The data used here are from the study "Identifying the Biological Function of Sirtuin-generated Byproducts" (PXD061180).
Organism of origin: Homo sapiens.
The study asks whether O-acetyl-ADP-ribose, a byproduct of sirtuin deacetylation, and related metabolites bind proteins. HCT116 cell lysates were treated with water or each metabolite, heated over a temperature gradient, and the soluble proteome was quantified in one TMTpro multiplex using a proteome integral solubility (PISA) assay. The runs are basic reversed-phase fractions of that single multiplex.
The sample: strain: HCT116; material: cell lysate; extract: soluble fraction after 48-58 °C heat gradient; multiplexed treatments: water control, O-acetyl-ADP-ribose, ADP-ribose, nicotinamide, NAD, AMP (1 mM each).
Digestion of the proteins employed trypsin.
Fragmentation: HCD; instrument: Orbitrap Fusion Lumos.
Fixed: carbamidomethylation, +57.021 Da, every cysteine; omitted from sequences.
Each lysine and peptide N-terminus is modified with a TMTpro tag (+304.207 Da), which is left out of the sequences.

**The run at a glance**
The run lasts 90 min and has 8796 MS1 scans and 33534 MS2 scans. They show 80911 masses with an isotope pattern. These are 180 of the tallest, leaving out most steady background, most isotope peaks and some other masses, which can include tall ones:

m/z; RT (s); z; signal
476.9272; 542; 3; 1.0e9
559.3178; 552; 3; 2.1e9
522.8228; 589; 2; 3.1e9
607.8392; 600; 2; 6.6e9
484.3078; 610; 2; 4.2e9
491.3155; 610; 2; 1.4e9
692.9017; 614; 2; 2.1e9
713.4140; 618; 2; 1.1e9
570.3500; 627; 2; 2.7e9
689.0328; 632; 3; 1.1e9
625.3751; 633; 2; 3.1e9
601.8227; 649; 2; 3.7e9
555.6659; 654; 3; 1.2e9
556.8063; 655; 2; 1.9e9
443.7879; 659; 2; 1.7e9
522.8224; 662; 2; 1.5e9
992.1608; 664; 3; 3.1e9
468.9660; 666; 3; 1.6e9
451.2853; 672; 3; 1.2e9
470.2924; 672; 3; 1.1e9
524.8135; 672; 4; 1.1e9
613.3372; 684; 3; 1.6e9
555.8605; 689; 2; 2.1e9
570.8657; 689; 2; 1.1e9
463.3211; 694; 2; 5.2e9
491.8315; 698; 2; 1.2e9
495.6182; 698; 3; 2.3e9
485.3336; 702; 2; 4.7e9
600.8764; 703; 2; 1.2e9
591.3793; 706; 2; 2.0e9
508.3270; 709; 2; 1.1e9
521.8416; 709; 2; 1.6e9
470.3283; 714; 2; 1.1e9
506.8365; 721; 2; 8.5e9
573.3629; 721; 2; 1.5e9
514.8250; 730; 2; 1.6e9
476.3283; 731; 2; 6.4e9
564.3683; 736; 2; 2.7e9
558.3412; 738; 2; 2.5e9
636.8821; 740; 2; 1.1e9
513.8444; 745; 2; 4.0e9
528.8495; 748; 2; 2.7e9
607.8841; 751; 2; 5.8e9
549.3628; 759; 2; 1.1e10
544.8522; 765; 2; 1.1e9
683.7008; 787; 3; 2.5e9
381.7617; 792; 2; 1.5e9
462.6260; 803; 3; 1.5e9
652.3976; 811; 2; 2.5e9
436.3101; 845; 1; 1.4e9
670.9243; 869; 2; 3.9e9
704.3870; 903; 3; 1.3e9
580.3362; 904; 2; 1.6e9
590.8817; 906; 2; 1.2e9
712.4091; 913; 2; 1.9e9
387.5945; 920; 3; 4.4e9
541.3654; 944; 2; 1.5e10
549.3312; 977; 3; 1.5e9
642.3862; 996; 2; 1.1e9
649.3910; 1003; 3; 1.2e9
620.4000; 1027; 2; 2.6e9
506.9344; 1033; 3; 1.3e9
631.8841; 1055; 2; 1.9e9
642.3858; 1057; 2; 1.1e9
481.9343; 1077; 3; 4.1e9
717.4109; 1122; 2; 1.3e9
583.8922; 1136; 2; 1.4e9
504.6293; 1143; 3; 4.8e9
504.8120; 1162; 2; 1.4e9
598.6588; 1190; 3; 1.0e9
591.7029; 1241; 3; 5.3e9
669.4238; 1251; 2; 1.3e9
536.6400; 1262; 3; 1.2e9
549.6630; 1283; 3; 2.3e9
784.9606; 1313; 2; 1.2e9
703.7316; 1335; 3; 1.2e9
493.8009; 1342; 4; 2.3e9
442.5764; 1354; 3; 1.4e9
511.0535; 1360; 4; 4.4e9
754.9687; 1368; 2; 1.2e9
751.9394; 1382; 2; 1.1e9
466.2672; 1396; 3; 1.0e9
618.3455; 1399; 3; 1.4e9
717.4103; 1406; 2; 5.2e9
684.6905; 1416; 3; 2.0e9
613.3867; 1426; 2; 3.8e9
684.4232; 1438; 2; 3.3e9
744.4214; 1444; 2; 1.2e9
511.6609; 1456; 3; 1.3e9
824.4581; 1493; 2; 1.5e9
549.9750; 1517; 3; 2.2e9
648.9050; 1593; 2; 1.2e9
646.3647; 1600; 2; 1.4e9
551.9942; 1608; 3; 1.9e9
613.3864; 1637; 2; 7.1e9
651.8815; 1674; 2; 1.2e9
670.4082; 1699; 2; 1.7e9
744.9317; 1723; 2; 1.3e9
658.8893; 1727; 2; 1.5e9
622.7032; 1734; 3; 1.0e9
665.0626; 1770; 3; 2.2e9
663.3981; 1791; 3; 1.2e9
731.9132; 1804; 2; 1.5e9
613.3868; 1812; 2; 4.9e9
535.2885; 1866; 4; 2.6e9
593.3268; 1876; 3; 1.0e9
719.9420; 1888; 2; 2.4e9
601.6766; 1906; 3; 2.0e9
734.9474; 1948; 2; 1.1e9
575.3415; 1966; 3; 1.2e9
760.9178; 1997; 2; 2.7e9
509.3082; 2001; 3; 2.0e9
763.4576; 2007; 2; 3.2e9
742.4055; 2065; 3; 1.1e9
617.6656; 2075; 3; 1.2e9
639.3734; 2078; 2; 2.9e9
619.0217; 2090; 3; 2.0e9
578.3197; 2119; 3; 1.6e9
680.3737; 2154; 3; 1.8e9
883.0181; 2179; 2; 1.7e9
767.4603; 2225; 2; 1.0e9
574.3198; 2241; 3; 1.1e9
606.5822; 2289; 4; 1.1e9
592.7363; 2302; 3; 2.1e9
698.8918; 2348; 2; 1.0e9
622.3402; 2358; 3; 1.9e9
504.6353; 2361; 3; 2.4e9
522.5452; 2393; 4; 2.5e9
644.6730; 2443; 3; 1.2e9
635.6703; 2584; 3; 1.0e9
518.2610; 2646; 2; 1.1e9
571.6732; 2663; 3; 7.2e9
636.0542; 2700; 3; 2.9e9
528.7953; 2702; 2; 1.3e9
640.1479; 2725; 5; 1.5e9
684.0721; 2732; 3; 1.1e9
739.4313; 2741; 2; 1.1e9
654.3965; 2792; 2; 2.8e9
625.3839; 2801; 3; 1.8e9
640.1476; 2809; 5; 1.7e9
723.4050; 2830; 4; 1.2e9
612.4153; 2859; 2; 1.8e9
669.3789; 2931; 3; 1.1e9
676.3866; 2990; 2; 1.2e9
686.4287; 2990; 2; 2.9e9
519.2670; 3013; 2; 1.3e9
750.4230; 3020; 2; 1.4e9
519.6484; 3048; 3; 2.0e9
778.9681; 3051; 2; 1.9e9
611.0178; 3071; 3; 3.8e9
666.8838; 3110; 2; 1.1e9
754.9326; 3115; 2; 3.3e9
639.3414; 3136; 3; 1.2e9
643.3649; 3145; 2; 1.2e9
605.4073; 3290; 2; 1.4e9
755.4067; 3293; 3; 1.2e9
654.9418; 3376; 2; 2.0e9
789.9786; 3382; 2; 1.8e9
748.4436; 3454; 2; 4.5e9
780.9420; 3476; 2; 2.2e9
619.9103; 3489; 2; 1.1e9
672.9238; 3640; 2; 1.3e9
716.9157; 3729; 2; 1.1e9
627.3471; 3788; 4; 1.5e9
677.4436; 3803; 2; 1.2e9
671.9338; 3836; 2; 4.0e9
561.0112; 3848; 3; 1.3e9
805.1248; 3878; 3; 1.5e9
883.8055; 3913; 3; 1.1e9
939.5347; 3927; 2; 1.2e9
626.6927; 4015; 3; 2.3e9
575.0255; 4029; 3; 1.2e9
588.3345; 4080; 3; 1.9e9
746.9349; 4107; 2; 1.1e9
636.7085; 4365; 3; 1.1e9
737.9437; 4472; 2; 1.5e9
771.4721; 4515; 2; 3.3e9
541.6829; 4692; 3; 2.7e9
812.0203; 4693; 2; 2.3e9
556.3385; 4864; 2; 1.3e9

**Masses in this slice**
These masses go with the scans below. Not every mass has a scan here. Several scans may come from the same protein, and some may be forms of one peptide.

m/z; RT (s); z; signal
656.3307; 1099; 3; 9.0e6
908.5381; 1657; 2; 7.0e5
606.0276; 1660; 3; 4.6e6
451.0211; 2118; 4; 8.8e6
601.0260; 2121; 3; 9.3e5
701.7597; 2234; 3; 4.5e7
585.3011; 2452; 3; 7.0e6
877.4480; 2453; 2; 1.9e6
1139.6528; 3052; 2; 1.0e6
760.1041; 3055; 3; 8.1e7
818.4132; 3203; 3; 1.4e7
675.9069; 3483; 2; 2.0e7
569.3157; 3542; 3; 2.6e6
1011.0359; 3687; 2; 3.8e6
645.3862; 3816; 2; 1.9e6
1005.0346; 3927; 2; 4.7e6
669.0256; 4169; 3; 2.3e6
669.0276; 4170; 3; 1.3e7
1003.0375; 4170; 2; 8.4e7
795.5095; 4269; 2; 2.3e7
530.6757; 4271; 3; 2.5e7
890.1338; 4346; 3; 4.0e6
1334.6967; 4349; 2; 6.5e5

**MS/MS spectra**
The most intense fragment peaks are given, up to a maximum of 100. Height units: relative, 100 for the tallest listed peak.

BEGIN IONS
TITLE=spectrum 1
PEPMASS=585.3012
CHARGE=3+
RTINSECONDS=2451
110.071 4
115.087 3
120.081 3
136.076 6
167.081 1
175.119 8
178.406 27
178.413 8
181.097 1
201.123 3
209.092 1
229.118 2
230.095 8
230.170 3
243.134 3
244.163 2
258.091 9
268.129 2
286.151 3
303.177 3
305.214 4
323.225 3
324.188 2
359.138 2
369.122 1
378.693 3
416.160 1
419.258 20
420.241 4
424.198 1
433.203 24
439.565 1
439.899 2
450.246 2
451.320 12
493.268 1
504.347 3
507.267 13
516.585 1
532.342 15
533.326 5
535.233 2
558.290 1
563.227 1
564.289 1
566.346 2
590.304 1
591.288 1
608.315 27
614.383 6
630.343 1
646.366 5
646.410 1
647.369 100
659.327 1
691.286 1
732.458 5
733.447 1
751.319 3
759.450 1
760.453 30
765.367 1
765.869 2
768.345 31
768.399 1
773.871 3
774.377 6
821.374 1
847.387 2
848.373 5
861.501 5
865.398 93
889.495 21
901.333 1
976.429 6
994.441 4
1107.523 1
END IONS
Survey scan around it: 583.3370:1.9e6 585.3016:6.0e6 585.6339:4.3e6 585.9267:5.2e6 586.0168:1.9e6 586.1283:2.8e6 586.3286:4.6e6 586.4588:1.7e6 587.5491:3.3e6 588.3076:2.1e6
Suggested sequence: NLDLEPCTGFQR
Assignment confidence: high
From: Poly(A)-specific ribonuclease PARN (PARN, O95453)
Labelled peaks: 120.08: immonium F | 175.12: y1 | 201.12: int. LD-CO | 229.12: int. LD | 230.10: int. PC-CO | 243.13: int. LE | 258.09: int. PC | 286.15: y2-NH3 | 303.18: y2 | 305.21: whole tag | 359.14: int. PCT | 416.16: int. PCTG | 419.26: b1 | 424.20: y7-H2O²⁺ | 433.20: y7²⁺ | 450.25: y3 | 504.35: a2 | 507.27: y4 | 532.34: b2 | 563.23: int. PCTGF | 590.30: y5-H2O | 591.29: y5-NH3 | 608.32: y5 | 630.34: b3-NH3 | 647.37: b3 | 691.29: int. PCTGFQ | 732.46: a4 | 751.32: y6-NH3 | 760.45: b4 | 768.35: y6 | 847.39: y7-H2O | 848.37: y7-NH3 | 861.50: a5 | 865.40: y7 | 889.50: b5 | 976.43: y8-H2O | 994.44: y8 | 1107.52: y9

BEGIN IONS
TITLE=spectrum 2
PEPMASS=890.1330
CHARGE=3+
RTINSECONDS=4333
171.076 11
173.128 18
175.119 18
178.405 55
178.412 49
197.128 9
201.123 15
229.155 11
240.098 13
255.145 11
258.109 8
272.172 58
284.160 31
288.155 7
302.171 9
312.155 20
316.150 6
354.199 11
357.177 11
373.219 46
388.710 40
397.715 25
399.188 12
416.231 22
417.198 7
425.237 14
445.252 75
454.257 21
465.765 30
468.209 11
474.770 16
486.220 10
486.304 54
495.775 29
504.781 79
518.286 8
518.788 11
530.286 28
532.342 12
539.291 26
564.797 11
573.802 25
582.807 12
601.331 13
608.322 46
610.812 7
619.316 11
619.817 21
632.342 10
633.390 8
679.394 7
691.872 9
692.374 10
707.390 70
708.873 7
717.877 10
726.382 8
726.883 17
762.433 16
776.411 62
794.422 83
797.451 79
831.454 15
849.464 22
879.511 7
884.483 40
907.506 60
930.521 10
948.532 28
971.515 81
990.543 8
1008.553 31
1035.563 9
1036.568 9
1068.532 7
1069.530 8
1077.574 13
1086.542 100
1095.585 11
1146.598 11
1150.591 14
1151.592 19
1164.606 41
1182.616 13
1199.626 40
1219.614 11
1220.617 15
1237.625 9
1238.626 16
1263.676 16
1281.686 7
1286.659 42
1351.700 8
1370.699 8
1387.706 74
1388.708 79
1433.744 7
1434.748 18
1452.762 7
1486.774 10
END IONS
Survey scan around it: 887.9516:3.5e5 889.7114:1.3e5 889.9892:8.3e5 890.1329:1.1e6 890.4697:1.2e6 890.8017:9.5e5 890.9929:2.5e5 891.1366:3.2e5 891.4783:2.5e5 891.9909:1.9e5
Suggested sequence: SSEVSLTSSVTSLDSSPVDLTPR
Assignment confidence: high
From: 5'-AMP-activated protein kinase catalytic subunit alpha-1 (PRKAA1, Q13131)
Labelled peaks: 173.13: int. SL-CO | 175.12: y1 | 197.13: int. PV | 201.12: int. SL | 255.15: y2-NH3 | 272.17: y2 | 284.16: int. SPV | 288.16: int. SVT | 302.17: int. SLT | 312.16: int. PVD | 316.15: int. SEV | 373.22: y3 | 399.19: int. SPVD | 417.20: int. TSLD | 425.24: int. PVDL | 486.30: y4 | 601.33: y5 | 608.32: b3 | 679.39: a4 | 707.39: b4 | 776.41: b5-H2O | 794.42: b5 | 797.45: y7 | 879.51: a6 | 884.48: y8 | 907.51: b6 | 971.52: y9 | 990.54: b7-H2O | 1008.55: b7 | 1068.53: y10-H2O | 1069.53: y10-H2O 13C | 1077.57: b8-H2O | 1086.54: y10 | 1095.59: b8 | 1164.61: b9-H2O | 1182.62: b9 | 1199.63: y11 | 1263.68: b10-H2O | 1281.69: b10 | 1286.66: y12 | 1387.71: y13 | 1388.71: y13 13C | 1486.77: y14

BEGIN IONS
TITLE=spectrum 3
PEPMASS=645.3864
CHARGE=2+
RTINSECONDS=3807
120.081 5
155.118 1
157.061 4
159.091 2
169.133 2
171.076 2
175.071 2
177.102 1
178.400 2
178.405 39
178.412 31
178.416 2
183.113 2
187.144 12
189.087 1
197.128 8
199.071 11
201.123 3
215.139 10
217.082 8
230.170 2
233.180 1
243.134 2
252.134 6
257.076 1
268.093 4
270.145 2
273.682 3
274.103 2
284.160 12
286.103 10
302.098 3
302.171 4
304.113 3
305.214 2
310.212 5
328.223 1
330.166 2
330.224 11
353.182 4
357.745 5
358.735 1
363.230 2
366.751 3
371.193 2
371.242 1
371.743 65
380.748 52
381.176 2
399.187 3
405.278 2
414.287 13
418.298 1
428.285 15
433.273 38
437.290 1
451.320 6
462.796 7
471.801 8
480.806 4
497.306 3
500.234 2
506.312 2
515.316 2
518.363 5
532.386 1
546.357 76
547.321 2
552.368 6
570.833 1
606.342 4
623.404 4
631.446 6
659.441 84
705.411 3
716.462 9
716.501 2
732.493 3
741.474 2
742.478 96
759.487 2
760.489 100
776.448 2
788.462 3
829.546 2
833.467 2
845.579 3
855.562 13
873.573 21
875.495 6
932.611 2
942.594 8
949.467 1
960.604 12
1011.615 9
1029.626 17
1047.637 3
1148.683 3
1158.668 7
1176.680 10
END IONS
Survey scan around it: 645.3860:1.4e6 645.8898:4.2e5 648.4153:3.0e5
Suggested sequence: not identified

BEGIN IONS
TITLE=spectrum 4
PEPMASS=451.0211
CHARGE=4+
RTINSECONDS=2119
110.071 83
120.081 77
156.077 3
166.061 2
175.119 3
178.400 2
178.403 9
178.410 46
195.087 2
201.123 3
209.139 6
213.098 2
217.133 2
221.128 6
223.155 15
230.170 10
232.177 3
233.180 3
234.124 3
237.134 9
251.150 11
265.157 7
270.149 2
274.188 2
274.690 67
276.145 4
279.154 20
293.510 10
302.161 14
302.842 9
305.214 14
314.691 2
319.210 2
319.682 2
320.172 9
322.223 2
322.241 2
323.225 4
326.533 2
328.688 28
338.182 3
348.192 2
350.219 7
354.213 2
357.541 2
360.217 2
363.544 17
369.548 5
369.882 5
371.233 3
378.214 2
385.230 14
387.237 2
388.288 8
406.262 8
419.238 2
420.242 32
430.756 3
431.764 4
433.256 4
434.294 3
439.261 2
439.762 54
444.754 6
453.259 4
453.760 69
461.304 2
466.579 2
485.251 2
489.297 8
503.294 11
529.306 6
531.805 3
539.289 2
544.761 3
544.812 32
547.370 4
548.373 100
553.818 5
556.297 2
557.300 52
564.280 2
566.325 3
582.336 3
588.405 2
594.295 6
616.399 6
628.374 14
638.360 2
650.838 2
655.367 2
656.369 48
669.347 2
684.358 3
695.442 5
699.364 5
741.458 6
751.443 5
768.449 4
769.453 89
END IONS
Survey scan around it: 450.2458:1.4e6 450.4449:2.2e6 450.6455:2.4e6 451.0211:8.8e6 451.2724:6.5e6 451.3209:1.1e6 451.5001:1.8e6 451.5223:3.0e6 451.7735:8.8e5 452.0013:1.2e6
Suggested sequence: DHVLHVTFPK
Assignment confidence: high
From: Poly(A)-specific ribonuclease PARN (PARN, O95453)
Labelled peaks: 110.07: immonium H | 120.08: immonium F | 201.12: int. VT | 209.14: int. HV-CO | 223.16: int. LH-CO | 237.13: int. HV | 251.15: int. LH | 270.15: b2-H2O²⁺ | 274.69: y2²⁺ | 279.15: b2²⁺ | 302.84: b5³⁺ | 305.21: whole tag | 319.68: b3-H2O²⁺ | 320.17: int. HVT-H2O | 328.69: b3²⁺ | 338.18: int. HVT | 348.19: int. VTF | 350.22: int. HVL | 369.55: b7³⁺ | 369.88: b7³⁺ 13C | 385.23: b4²⁺ | 420.24: b1 | 434.29: y1-NH3 | 444.75: b5-H2O²⁺ | 453.76: b5²⁺ | 485.25: int. HVTF | 503.29: b6²⁺ | 529.31: a2 | 539.29: b2-H2O | 544.81: b7-H2O²⁺ | 548.37: y2 | 553.82: b7²⁺ | 557.30: b2 | 628.37: a3 | 638.36: b3-H2O | 656.37: b3 | 695.44: y3 | 741.46: a4 | 751.44: b4-H2O | 769.45: b4

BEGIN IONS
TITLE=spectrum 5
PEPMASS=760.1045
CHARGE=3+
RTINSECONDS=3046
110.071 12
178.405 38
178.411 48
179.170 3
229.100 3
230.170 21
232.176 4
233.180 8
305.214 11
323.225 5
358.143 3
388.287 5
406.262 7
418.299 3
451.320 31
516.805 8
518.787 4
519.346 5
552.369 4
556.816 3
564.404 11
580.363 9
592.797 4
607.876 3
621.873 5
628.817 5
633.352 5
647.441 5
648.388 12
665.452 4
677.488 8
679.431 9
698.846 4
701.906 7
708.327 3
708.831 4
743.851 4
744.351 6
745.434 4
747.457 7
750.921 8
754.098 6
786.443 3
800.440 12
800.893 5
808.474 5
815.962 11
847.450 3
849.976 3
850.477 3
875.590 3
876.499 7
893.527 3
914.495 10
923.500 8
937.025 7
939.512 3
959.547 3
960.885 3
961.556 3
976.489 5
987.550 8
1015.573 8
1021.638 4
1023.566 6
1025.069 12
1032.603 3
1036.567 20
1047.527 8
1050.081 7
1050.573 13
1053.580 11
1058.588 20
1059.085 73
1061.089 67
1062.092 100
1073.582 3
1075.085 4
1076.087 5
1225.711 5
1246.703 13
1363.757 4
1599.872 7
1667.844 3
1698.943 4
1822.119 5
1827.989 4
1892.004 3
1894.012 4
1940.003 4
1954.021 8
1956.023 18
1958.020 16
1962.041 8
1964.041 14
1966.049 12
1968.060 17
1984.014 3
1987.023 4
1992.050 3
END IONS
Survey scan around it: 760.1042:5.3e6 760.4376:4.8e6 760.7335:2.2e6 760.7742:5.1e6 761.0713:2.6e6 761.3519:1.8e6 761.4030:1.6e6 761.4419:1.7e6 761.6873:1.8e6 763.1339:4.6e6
Suggested sequence: TLEVERPLPMEVEK
Assignment confidence: high
From: Hepatoma-derived growth factor (HDGF, P51858)
Labelled peaks: 305.21: whole tag | 358.14: int. PME | 406.26: b1 | 451.32: y1 | 516.81: b6²⁺ | 518.79: y6²⁺ | 519.35: b2 | 556.82: b7-NH3²⁺ | 580.36: y2 | 621.87: b8²⁺ | 648.39: b3 | 679.43: y3 | 701.91: y9²⁺ | 747.46: b4 | 754.10: p-H2O³⁺ | 800.44: b11²⁺ | 808.47: y4 | 815.96: y11²⁺ | 849.98: b12²⁺ | 850.48: b12²⁺ 13C | 876.50: b5 | 914.50: b13²⁺ | 937.03: y13²⁺ | 939.51: y5 | 1015.57: b6-NH3 | 1032.60: b6 | 1036.57: y6 | 1225.71: b8-NH3 | 1246.70: y8 | 1599.87: b11 | 1698.94: b12 | 1827.99: b13

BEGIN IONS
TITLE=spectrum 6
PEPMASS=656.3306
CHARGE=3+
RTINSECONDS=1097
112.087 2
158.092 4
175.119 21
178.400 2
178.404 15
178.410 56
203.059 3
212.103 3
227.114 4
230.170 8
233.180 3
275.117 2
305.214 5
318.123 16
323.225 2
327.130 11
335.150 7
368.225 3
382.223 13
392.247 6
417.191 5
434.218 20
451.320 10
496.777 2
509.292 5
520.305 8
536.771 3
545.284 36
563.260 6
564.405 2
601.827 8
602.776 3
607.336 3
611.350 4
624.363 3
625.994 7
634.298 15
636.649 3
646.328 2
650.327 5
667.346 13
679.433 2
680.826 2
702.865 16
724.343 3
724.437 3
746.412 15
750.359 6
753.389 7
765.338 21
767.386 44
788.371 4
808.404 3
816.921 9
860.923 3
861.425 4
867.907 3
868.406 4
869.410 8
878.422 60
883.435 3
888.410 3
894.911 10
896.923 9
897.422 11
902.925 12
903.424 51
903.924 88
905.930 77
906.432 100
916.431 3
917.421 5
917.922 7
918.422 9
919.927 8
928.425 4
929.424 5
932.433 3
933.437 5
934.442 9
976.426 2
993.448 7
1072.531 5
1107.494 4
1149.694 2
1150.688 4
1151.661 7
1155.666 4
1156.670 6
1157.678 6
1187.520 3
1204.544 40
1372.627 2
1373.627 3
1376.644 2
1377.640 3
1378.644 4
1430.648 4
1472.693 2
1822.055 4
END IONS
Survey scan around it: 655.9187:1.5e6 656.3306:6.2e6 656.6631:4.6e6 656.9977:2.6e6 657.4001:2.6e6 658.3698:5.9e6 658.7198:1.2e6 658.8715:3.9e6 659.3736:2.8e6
Suggested sequence: SQSRPNDIMAEVCR
Assignment confidence: high
From: 5'-AMP-activated protein kinase catalytic subunit alpha-1 (PRKAA1, Q13131)
Labelled peaks: 112.09: immonium R-NH3 | 158.09: y1-NH3 | 175.12: y1 | 212.10: int. PN | 305.21: whole tag | 318.12: y2-NH3 | 327.13: int. PND | 335.15: y2 | 382.22: b4²⁺ | 392.25: b1 | 417.19: y3-NH3 | 434.22: y3 | 520.31: b2 | 536.77: b7-NH3²⁺ | 545.28: b7²⁺ | 563.26: y4 | 601.83: b8²⁺ | 602.78: y10²⁺ | 607.34: b3 | 634.30: y5 | 650.33: p-H2O³⁺ | 667.35: b9²⁺ | 680.83: y11²⁺ | 702.87: b10²⁺ | 724.34: y12²⁺ | 746.41: b4-NH3 | 765.34: y6 | 767.39: b11²⁺ | 788.37: y13²⁺ | 808.40: b12-NH3²⁺ | 816.92: b12²⁺ | 878.42: y7 | 976.43: y8-NH3 | 993.45: y8 | 1072.53: b7-NH3 | 1107.49: y9 | 1187.52: y10-NH3 | 1204.54: y10 | 1430.65: y12-NH3

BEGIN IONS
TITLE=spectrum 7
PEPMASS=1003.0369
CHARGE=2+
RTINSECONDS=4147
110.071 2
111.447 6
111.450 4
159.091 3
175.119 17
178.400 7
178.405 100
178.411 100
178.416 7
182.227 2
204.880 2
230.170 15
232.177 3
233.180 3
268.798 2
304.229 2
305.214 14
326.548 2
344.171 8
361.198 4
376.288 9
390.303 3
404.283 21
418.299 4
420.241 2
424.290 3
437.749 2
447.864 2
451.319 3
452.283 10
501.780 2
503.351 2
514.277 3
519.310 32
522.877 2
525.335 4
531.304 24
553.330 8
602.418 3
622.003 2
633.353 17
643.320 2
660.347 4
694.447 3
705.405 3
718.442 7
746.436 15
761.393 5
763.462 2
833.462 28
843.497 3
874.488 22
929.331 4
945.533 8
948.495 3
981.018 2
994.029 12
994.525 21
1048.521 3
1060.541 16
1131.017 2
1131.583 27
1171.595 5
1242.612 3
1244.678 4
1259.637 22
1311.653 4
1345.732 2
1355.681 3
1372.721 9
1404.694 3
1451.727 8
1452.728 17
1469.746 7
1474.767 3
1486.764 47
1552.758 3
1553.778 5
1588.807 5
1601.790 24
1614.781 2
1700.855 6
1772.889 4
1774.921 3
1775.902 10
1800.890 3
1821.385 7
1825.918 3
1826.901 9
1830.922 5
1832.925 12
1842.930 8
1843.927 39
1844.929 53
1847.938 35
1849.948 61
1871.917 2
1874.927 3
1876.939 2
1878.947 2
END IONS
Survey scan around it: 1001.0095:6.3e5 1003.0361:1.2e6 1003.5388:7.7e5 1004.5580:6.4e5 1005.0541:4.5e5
Suggested sequence: VDNIQAGELTEGIWR
Assignment confidence: high
From: FACT complex subunit SSRP1 (SSRP1, Q08945)
Labelled peaks: 159.09: immonium W | 175.12: y1 | 305.21: whole tag | 344.17: y2-NH3 | 361.20: y2 | 376.29: a1 | 404.28: b1 | 514.28: y4-NH3 | 519.31: b2 | 531.30: y4 | 633.35: b3 | 643.32: y5-NH3 | 660.35: y5 | 718.44: a4 | 746.44: b4 | 761.39: y6 | 874.49: b5 | 945.53: b6 | 994.03: p-H2O²⁺ | 994.53: p-NH3²⁺ | 1060.54: y9 | 1242.61: y11-NH3 | 1244.68: b9 | 1259.64: y11 | 1345.73: b10 | 1372.72: y12 | 1469.75: y13-NH3 | 1474.77: b11 | 1486.76: y13 | 1601.79: y14

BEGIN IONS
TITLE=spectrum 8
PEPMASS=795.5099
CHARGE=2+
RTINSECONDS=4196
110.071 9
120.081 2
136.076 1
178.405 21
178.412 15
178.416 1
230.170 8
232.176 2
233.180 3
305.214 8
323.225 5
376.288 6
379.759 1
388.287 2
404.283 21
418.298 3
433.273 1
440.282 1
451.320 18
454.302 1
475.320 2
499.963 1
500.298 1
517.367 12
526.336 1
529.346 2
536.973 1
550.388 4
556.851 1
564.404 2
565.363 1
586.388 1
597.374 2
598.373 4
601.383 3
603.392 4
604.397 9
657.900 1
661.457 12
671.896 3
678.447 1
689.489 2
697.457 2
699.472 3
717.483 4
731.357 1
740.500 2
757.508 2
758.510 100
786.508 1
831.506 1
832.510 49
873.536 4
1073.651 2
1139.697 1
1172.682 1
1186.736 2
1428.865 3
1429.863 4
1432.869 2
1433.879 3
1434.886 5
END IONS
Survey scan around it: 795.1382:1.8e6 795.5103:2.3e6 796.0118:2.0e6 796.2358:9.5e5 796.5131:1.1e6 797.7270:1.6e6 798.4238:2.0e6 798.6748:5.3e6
Suggested sequence: VISLDPPIK
Assignment confidence: high
From: FACT complex subunit SSRP1 (SSRP1, Q08945)
Labelled peaks: 305.21: whole tag | 376.29: a1 | 379.76: y4²⁺ | 404.28: b1 | 451.32: y1 | 517.37: b2 | 564.40: y2 | 586.39: b3-H2O | 604.40: b3 | 661.46: y3 | 689.49: a4 | 699.47: b4-H2O | 717.48: b4 | 740.50: y4-H2O | 758.51: y4 | 786.51: p-H2O²⁺ | 832.51: b5 | 873.54: y5 | 1073.65: y7 | 1139.70: b8 | 1186.74: y8

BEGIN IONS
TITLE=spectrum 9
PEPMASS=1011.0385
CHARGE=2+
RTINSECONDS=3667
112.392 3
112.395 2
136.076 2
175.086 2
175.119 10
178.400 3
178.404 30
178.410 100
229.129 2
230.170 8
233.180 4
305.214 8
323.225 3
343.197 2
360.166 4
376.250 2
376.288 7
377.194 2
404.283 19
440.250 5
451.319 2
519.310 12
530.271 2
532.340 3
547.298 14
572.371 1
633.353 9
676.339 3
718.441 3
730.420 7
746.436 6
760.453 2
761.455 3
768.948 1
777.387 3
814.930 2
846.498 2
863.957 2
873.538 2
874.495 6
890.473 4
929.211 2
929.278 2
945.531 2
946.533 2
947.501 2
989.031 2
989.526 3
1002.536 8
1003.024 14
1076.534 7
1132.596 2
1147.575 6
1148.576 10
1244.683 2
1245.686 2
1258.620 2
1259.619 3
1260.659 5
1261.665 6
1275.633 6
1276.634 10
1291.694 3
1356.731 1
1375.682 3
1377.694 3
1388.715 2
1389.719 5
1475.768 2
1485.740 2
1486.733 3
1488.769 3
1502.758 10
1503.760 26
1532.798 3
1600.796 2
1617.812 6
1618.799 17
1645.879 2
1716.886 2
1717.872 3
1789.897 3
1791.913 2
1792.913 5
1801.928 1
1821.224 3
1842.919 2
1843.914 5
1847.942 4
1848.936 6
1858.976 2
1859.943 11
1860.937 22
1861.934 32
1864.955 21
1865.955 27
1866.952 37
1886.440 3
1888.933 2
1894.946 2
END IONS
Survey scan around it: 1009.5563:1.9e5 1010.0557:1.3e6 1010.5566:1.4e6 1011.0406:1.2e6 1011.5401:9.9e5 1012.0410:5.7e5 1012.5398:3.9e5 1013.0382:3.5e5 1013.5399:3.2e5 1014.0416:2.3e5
Compared with scan 7, this peptide measures about 16.00 Da heavier. The peaks in common include scan 7's b1, b2, b3, b4, b5, b6, b9 and y1. Moved by the same mass: scan 7's y2 to 377.19, y4 to 547.30, y5 to 676.34, y6 to 777.39, y9 to 1076.53.
Suggested sequence: VDNIQAGELTEGIW(+15.99)R
Assignment confidence: fairly high
From: FACT complex subunit SSRP1 (SSRP1, Q08945)
Labelled peaks: 175.12: y1 | 305.21: whole tag | 360.17: y2-NH3 | 376.29: a1 | 377.19: y2 | 404.28: b1 | 519.31: b2 | 530.27: y4-NH3 | 547.30: y4 | 633.35: b3 | 676.34: y5 | 718.44: a4 | 746.44: b4 | 777.39: y6 | 846.50: a5 | 874.50: b5 | 890.47: y7 | 945.53: b6 | 946.53: b6 13C | 1076.53: y9 | 1147.58: y10 | 1244.68: b9 | 1245.69: b9 13C | 1275.63: y11 | 1388.72: y12 | 1485.74: y13-NH3 | 1486.73: y13-NH3 13C | 1502.76: y13

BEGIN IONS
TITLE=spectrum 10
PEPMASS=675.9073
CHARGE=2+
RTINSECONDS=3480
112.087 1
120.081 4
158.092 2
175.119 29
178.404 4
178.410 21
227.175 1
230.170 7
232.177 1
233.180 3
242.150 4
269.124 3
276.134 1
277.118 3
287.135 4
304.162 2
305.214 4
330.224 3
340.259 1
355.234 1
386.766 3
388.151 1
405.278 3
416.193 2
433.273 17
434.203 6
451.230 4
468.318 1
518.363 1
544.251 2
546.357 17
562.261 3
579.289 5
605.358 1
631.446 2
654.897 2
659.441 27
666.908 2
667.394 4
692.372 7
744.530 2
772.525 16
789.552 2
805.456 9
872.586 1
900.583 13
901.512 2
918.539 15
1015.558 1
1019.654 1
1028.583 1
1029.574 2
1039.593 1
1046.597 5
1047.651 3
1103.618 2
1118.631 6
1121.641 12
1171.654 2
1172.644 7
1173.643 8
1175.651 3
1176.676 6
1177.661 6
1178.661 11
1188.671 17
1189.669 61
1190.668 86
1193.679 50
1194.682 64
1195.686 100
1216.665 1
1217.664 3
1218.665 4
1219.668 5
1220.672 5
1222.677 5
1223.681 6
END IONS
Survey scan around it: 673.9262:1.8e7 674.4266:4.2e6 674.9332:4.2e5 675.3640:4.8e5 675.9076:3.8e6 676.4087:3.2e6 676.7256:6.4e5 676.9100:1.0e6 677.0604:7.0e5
Suggested sequence: QLLLQFER
Assignment confidence: high
From: Phosphatidylinositol 4-kinase type 2-alpha (PI4K2A, Q9BTU6)
Labelled peaks: 112.09: immonium R-NH3 | 120.08: immonium F | 158.09: y1-NH3 | 175.12: y1 | 287.14: y2-NH3 | 304.16: y2 | 305.21: whole tag | 340.26: int. LLL | 355.23: int. LLQ | 405.28: a1 | 433.27: b1 | 434.20: y3-NH3 | 451.23: y3 | 468.32: int. LLLQ | 518.36: a2 | 546.36: b2 | 562.26: y4-NH3 | 579.29: y4 | 631.45: a3 | 659.44: b3 | 666.91: p-H2O²⁺ | 667.39: p-NH3²⁺ | 692.37: y5 | 744.53: a4 | 772.53: b4 | 805.46: y6 | 872.59: a5 | 900.58: b5 | 901.51: y7-NH3 | 918.54: y7 | 1019.65: a6 | 1047.65: b6

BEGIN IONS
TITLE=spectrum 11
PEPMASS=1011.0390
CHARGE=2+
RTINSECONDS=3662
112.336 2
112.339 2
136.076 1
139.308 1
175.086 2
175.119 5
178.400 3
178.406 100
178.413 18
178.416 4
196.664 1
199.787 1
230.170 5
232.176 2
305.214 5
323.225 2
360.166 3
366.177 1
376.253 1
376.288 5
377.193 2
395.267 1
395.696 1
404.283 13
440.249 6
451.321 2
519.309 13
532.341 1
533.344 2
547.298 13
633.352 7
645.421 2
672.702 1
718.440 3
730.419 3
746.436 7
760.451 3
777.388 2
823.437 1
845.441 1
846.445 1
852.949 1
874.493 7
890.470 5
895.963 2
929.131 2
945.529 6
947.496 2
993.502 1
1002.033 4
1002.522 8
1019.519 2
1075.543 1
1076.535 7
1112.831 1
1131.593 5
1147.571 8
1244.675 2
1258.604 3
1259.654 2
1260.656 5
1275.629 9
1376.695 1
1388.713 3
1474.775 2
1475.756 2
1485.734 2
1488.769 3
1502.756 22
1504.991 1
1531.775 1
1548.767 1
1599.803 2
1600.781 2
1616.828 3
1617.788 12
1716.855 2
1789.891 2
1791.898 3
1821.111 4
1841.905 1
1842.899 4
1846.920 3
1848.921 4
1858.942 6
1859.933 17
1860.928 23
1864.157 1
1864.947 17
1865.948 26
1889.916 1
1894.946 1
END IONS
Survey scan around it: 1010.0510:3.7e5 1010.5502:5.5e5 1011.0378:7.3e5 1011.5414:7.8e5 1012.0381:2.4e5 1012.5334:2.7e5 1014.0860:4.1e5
The same precursor as scan 9 and at about the same time. The peaks in common include that scan's y4, y6, y7, y9, y10, y11, y12 and y13.
Suggested sequence: VDNIQAGELTEGIW(+15.99)R
Assignment confidence: fairly high
From: FACT complex subunit SSRP1 (SSRP1, Q08945)
Labelled peaks: 175.12: y1 | 305.21: whole tag | 360.17: y2-NH3 | 376.29: a1 | 377.19: y2 | 404.28: b1 | 519.31: b2 | 547.30: y4 | 633.35: b3 | 718.44: a4 | 746.44: b4 | 777.39: y6 | 874.49: b5 | 890.47: y7 | 945.53: b6 | 1002.03: p-H2O²⁺ | 1002.52: p-NH3²⁺ | 1019.52: y8 | 1076.54: y9 | 1131.59: b8 | 1147.57: y10 | 1244.68: b9 | 1258.60: y11-NH3 | 1275.63: y11 | 1388.71: y12 | 1474.78: b11 | 1485.73: y13-NH3 | 1502.76: y13 | 1531.78: b12 | 1617.79: y14

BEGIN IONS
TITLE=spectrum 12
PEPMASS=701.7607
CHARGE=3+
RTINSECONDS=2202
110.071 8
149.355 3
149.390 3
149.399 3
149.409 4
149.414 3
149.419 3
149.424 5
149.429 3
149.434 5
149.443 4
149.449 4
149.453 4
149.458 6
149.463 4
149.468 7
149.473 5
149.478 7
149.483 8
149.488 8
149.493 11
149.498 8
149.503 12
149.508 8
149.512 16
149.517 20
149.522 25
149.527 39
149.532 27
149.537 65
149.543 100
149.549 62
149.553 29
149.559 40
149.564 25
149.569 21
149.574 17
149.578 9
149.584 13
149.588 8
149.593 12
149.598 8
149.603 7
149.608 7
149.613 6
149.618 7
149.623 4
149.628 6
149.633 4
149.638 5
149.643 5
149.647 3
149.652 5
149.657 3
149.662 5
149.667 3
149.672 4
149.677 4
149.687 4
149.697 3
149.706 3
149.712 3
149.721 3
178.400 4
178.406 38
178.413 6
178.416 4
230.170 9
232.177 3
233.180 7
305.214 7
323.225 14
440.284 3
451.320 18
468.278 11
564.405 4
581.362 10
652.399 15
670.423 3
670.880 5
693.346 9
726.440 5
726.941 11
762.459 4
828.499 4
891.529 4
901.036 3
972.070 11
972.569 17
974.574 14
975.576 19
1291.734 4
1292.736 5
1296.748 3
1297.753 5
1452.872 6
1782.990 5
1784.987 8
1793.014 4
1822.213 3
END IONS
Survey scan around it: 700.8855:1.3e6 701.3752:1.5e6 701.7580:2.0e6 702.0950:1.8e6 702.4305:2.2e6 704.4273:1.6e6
Suggested sequence: unassigned

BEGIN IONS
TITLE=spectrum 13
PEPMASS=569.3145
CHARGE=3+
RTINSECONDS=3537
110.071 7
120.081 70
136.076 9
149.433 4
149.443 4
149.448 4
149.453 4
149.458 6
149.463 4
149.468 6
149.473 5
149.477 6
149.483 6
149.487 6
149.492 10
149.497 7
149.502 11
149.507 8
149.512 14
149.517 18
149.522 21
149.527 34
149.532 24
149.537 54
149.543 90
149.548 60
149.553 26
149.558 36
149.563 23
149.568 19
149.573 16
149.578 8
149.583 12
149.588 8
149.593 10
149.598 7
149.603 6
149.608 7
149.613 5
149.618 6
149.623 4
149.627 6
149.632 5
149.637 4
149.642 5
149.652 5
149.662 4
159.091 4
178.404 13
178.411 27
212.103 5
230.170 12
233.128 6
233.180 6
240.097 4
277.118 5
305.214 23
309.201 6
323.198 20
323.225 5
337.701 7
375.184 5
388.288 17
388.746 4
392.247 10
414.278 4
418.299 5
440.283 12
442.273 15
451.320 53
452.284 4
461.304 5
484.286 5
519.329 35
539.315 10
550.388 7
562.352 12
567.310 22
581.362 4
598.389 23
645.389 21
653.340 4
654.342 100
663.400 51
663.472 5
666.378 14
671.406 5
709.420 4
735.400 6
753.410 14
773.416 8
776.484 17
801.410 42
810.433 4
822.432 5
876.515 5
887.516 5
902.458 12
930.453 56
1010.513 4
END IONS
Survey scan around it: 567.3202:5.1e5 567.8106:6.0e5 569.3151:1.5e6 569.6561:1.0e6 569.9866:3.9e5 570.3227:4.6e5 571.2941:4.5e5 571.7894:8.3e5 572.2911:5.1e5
Suggested sequence: SFDFEIET(-18.01)K
Assignment confidence: low
Other possibilities: SFDFEIE(-18.01)TK [very low]
Positional isomers that this scan does not fully resolve.
From: FACT complex subunit SSRP1 (SSRP1, Q08945)
Labelled peaks, assuming the first: 120.08: immonium F | 305.21: whole tag | 323.20: y3-H2O²⁺ | 388.75: y4²⁺ | 392.25: b1 | 451.32: y1 | 539.32: b2 | 645.39: y3-H2O | 654.34: b3 | 663.40: y3 | 773.42: a4 | 776.48: y4 | 801.41: b4 | 887.52: y5-H2O | 902.46: a5 | 930.45: b5

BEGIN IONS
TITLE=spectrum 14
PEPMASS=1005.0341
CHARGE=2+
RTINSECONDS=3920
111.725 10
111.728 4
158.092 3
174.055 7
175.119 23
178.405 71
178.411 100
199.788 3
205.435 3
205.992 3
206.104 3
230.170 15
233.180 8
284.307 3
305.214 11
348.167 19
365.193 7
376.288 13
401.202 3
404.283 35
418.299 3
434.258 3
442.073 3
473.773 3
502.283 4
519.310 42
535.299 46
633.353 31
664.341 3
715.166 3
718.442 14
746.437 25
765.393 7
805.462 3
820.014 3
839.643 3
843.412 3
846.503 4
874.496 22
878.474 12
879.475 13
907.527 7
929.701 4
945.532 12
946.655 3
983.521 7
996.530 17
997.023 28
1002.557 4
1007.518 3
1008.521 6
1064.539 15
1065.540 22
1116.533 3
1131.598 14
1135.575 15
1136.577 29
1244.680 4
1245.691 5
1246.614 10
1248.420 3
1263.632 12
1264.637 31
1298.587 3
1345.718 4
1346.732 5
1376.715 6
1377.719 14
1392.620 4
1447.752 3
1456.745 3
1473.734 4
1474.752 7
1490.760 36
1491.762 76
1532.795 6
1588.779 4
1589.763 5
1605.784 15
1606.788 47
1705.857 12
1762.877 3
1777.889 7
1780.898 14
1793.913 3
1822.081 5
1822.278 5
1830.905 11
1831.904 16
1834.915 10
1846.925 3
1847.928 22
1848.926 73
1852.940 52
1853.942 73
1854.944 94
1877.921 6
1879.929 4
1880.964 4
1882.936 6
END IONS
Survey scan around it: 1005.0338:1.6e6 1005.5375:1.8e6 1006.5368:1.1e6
Against scan 7, the neutral mass is about 3.99 Da heavier. Shared peaks include that scan's b2, b3, b4, b5, b6, b9, b10 and y1. Moved by the same mass: that scan's y2 to 365.19, y4 to 535.30, y5 to 664.34, y6 to 765.39, y9 to 1064.54.
Suggested sequence: VDNIQAGELTEGIW(+3.99)R
Assignment confidence: fairly high
From: FACT complex subunit SSRP1 (SSRP1, Q08945)
Labelled peaks: 158.09: y1-NH3 | 175.12: y1 | 305.21: whole tag | 348.17: y2-NH3 | 365.19: y2 | 376.29: a1 | 401.20: int. GELT | 404.28: b1 | 519.31: b2 | 535.30: y4 | 633.35: b3 | 664.34: y5 | 718.44: a4 | 746.44: b4 | 765.39: y6 | 846.50: a5 | 874.50: b5 | 878.47: y7 | 879.48: y7 13C | 945.53: b6 | 996.53: p-NH3²⁺ | 997.02: p-NH3²⁺ 13C | 1002.56: b7 | 1007.52: y8 | 1064.54: y9 | 1131.60: b8 | 1135.58: y10 | 1244.68: b9 | 1245.69: b9 13C | 1246.61: y11-NH3 | 1263.63: y11 | 1345.72: b10 | 1346.73: b10 13C | 1376.72: y12 | 1473.73: y13-NH3 | 1490.76: y13 | 1605.78: y14

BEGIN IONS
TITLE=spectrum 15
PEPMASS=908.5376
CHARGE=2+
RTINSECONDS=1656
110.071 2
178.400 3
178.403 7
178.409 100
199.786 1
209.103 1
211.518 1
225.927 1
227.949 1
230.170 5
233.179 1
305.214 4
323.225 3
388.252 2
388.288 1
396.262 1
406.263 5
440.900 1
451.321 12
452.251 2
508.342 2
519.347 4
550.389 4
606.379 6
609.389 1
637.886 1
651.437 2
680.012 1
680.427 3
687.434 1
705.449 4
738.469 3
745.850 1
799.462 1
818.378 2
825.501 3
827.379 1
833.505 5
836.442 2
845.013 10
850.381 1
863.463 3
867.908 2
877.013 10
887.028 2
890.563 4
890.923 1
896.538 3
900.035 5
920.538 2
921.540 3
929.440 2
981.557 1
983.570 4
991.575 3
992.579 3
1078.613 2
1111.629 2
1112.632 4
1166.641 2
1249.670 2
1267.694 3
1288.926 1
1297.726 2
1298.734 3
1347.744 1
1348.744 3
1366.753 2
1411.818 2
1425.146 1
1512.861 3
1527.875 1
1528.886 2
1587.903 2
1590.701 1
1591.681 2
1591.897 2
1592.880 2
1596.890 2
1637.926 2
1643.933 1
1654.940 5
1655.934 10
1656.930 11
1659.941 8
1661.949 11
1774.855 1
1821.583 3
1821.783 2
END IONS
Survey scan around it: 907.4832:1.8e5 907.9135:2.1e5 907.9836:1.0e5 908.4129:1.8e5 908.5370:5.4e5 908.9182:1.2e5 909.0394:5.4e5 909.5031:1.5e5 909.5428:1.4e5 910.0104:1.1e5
Suggested sequence: TLSVQSASSTVK
Assignment confidence: high
From: MAP7 domain-containing protein 3 (MAP7D3, Q8IWC1)
Labelled peaks: 305.21: whole tag | 406.26: b1 | 451.32: y1 | 519.35: b2 | 550.39: y2 | 606.38: b3 | 651.44: y3 | 687.43: b4-H2O | 705.45: b4 | 738.47: y4 | 825.50: y5 | 833.51: b5 | 896.54: y6 | 920.54: b6 | 983.57: y7 | 991.58: b7 | 992.58: b7 13C | 1078.61: b8 | 1111.63: y8 | 1249.67: b10-NH3 | 1297.73: y10 | 1298.73: y10 13C | 1347.74: b11-H2O

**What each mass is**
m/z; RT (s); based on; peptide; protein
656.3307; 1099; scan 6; SQSRPNDIMAEVCR; PRKAA1
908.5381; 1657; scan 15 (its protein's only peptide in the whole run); TLSVQSASSTVK; MAP7D3 (rests on one peptide)
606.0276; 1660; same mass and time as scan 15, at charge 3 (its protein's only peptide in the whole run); TLSVQSASSTVK; MAP7D3 (rests on one peptide)
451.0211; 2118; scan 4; DHVLHVTFPK; PARN
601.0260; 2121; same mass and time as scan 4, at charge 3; DHVLHVTFPK; PARN
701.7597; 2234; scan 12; unknown; -
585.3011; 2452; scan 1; NLDLEPCTGFQR; PARN
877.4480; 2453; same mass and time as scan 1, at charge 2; NLDLEPCTGFQR; PARN
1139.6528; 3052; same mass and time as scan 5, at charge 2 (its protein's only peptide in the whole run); TLEVERPLPMEVEK; HDGF (rests on one peptide)
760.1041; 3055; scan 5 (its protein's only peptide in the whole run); TLEVERPLPMEVEK; HDGF (rests on one peptide)
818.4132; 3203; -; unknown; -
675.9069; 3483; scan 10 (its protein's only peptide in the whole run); QLLLQFER; PI4K2A (rests on one peptide)
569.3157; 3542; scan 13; SFDFEIET(-18.01)K (site uncertain); SSRP1
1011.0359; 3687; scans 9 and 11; VDNIQAGELTEGIW(+15.99)R; SSRP1
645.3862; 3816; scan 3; unknown; -
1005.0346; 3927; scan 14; VDNIQAGELTEGIW(+3.99)R; SSRP1
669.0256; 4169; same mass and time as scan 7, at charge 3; VDNIQAGELTEGIWR; SSRP1
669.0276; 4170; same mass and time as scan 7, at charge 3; VDNIQAGELTEGIWR; SSRP1
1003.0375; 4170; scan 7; VDNIQAGELTEGIWR; SSRP1
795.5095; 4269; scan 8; VISLDPPIK; SSRP1
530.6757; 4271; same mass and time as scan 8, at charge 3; VISLDPPIK; SSRP1
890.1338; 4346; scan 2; SSEVSLTSSVTSLDSSPVDLTPR; PRKAA1
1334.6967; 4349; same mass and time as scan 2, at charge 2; SSEVSLTSSVTSLDSSPVDLTPR; PRKAA1

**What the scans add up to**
- Scans 1 and 4: 2 peptides of Poly(A)-specific ribonuclease PARN (PARN, O95453). These scans cover residues 199-210 and 445-454 of its 639 residues.
- Scans 2 and 6: 2 peptides of 5'-AMP-activated protein kinase catalytic subunit alpha-1 (PRKAA1, Q13131). These scans cover residues 413-426 and 516-538 of its 559 residues.
- Scans 7, 8, 9, 11, 13 and 14: 3 peptides of FACT complex subunit SSRP1 (SSRP1, Q08945). These scans cover residues 40-54, 256-264 and 388-396 of its 709 residues.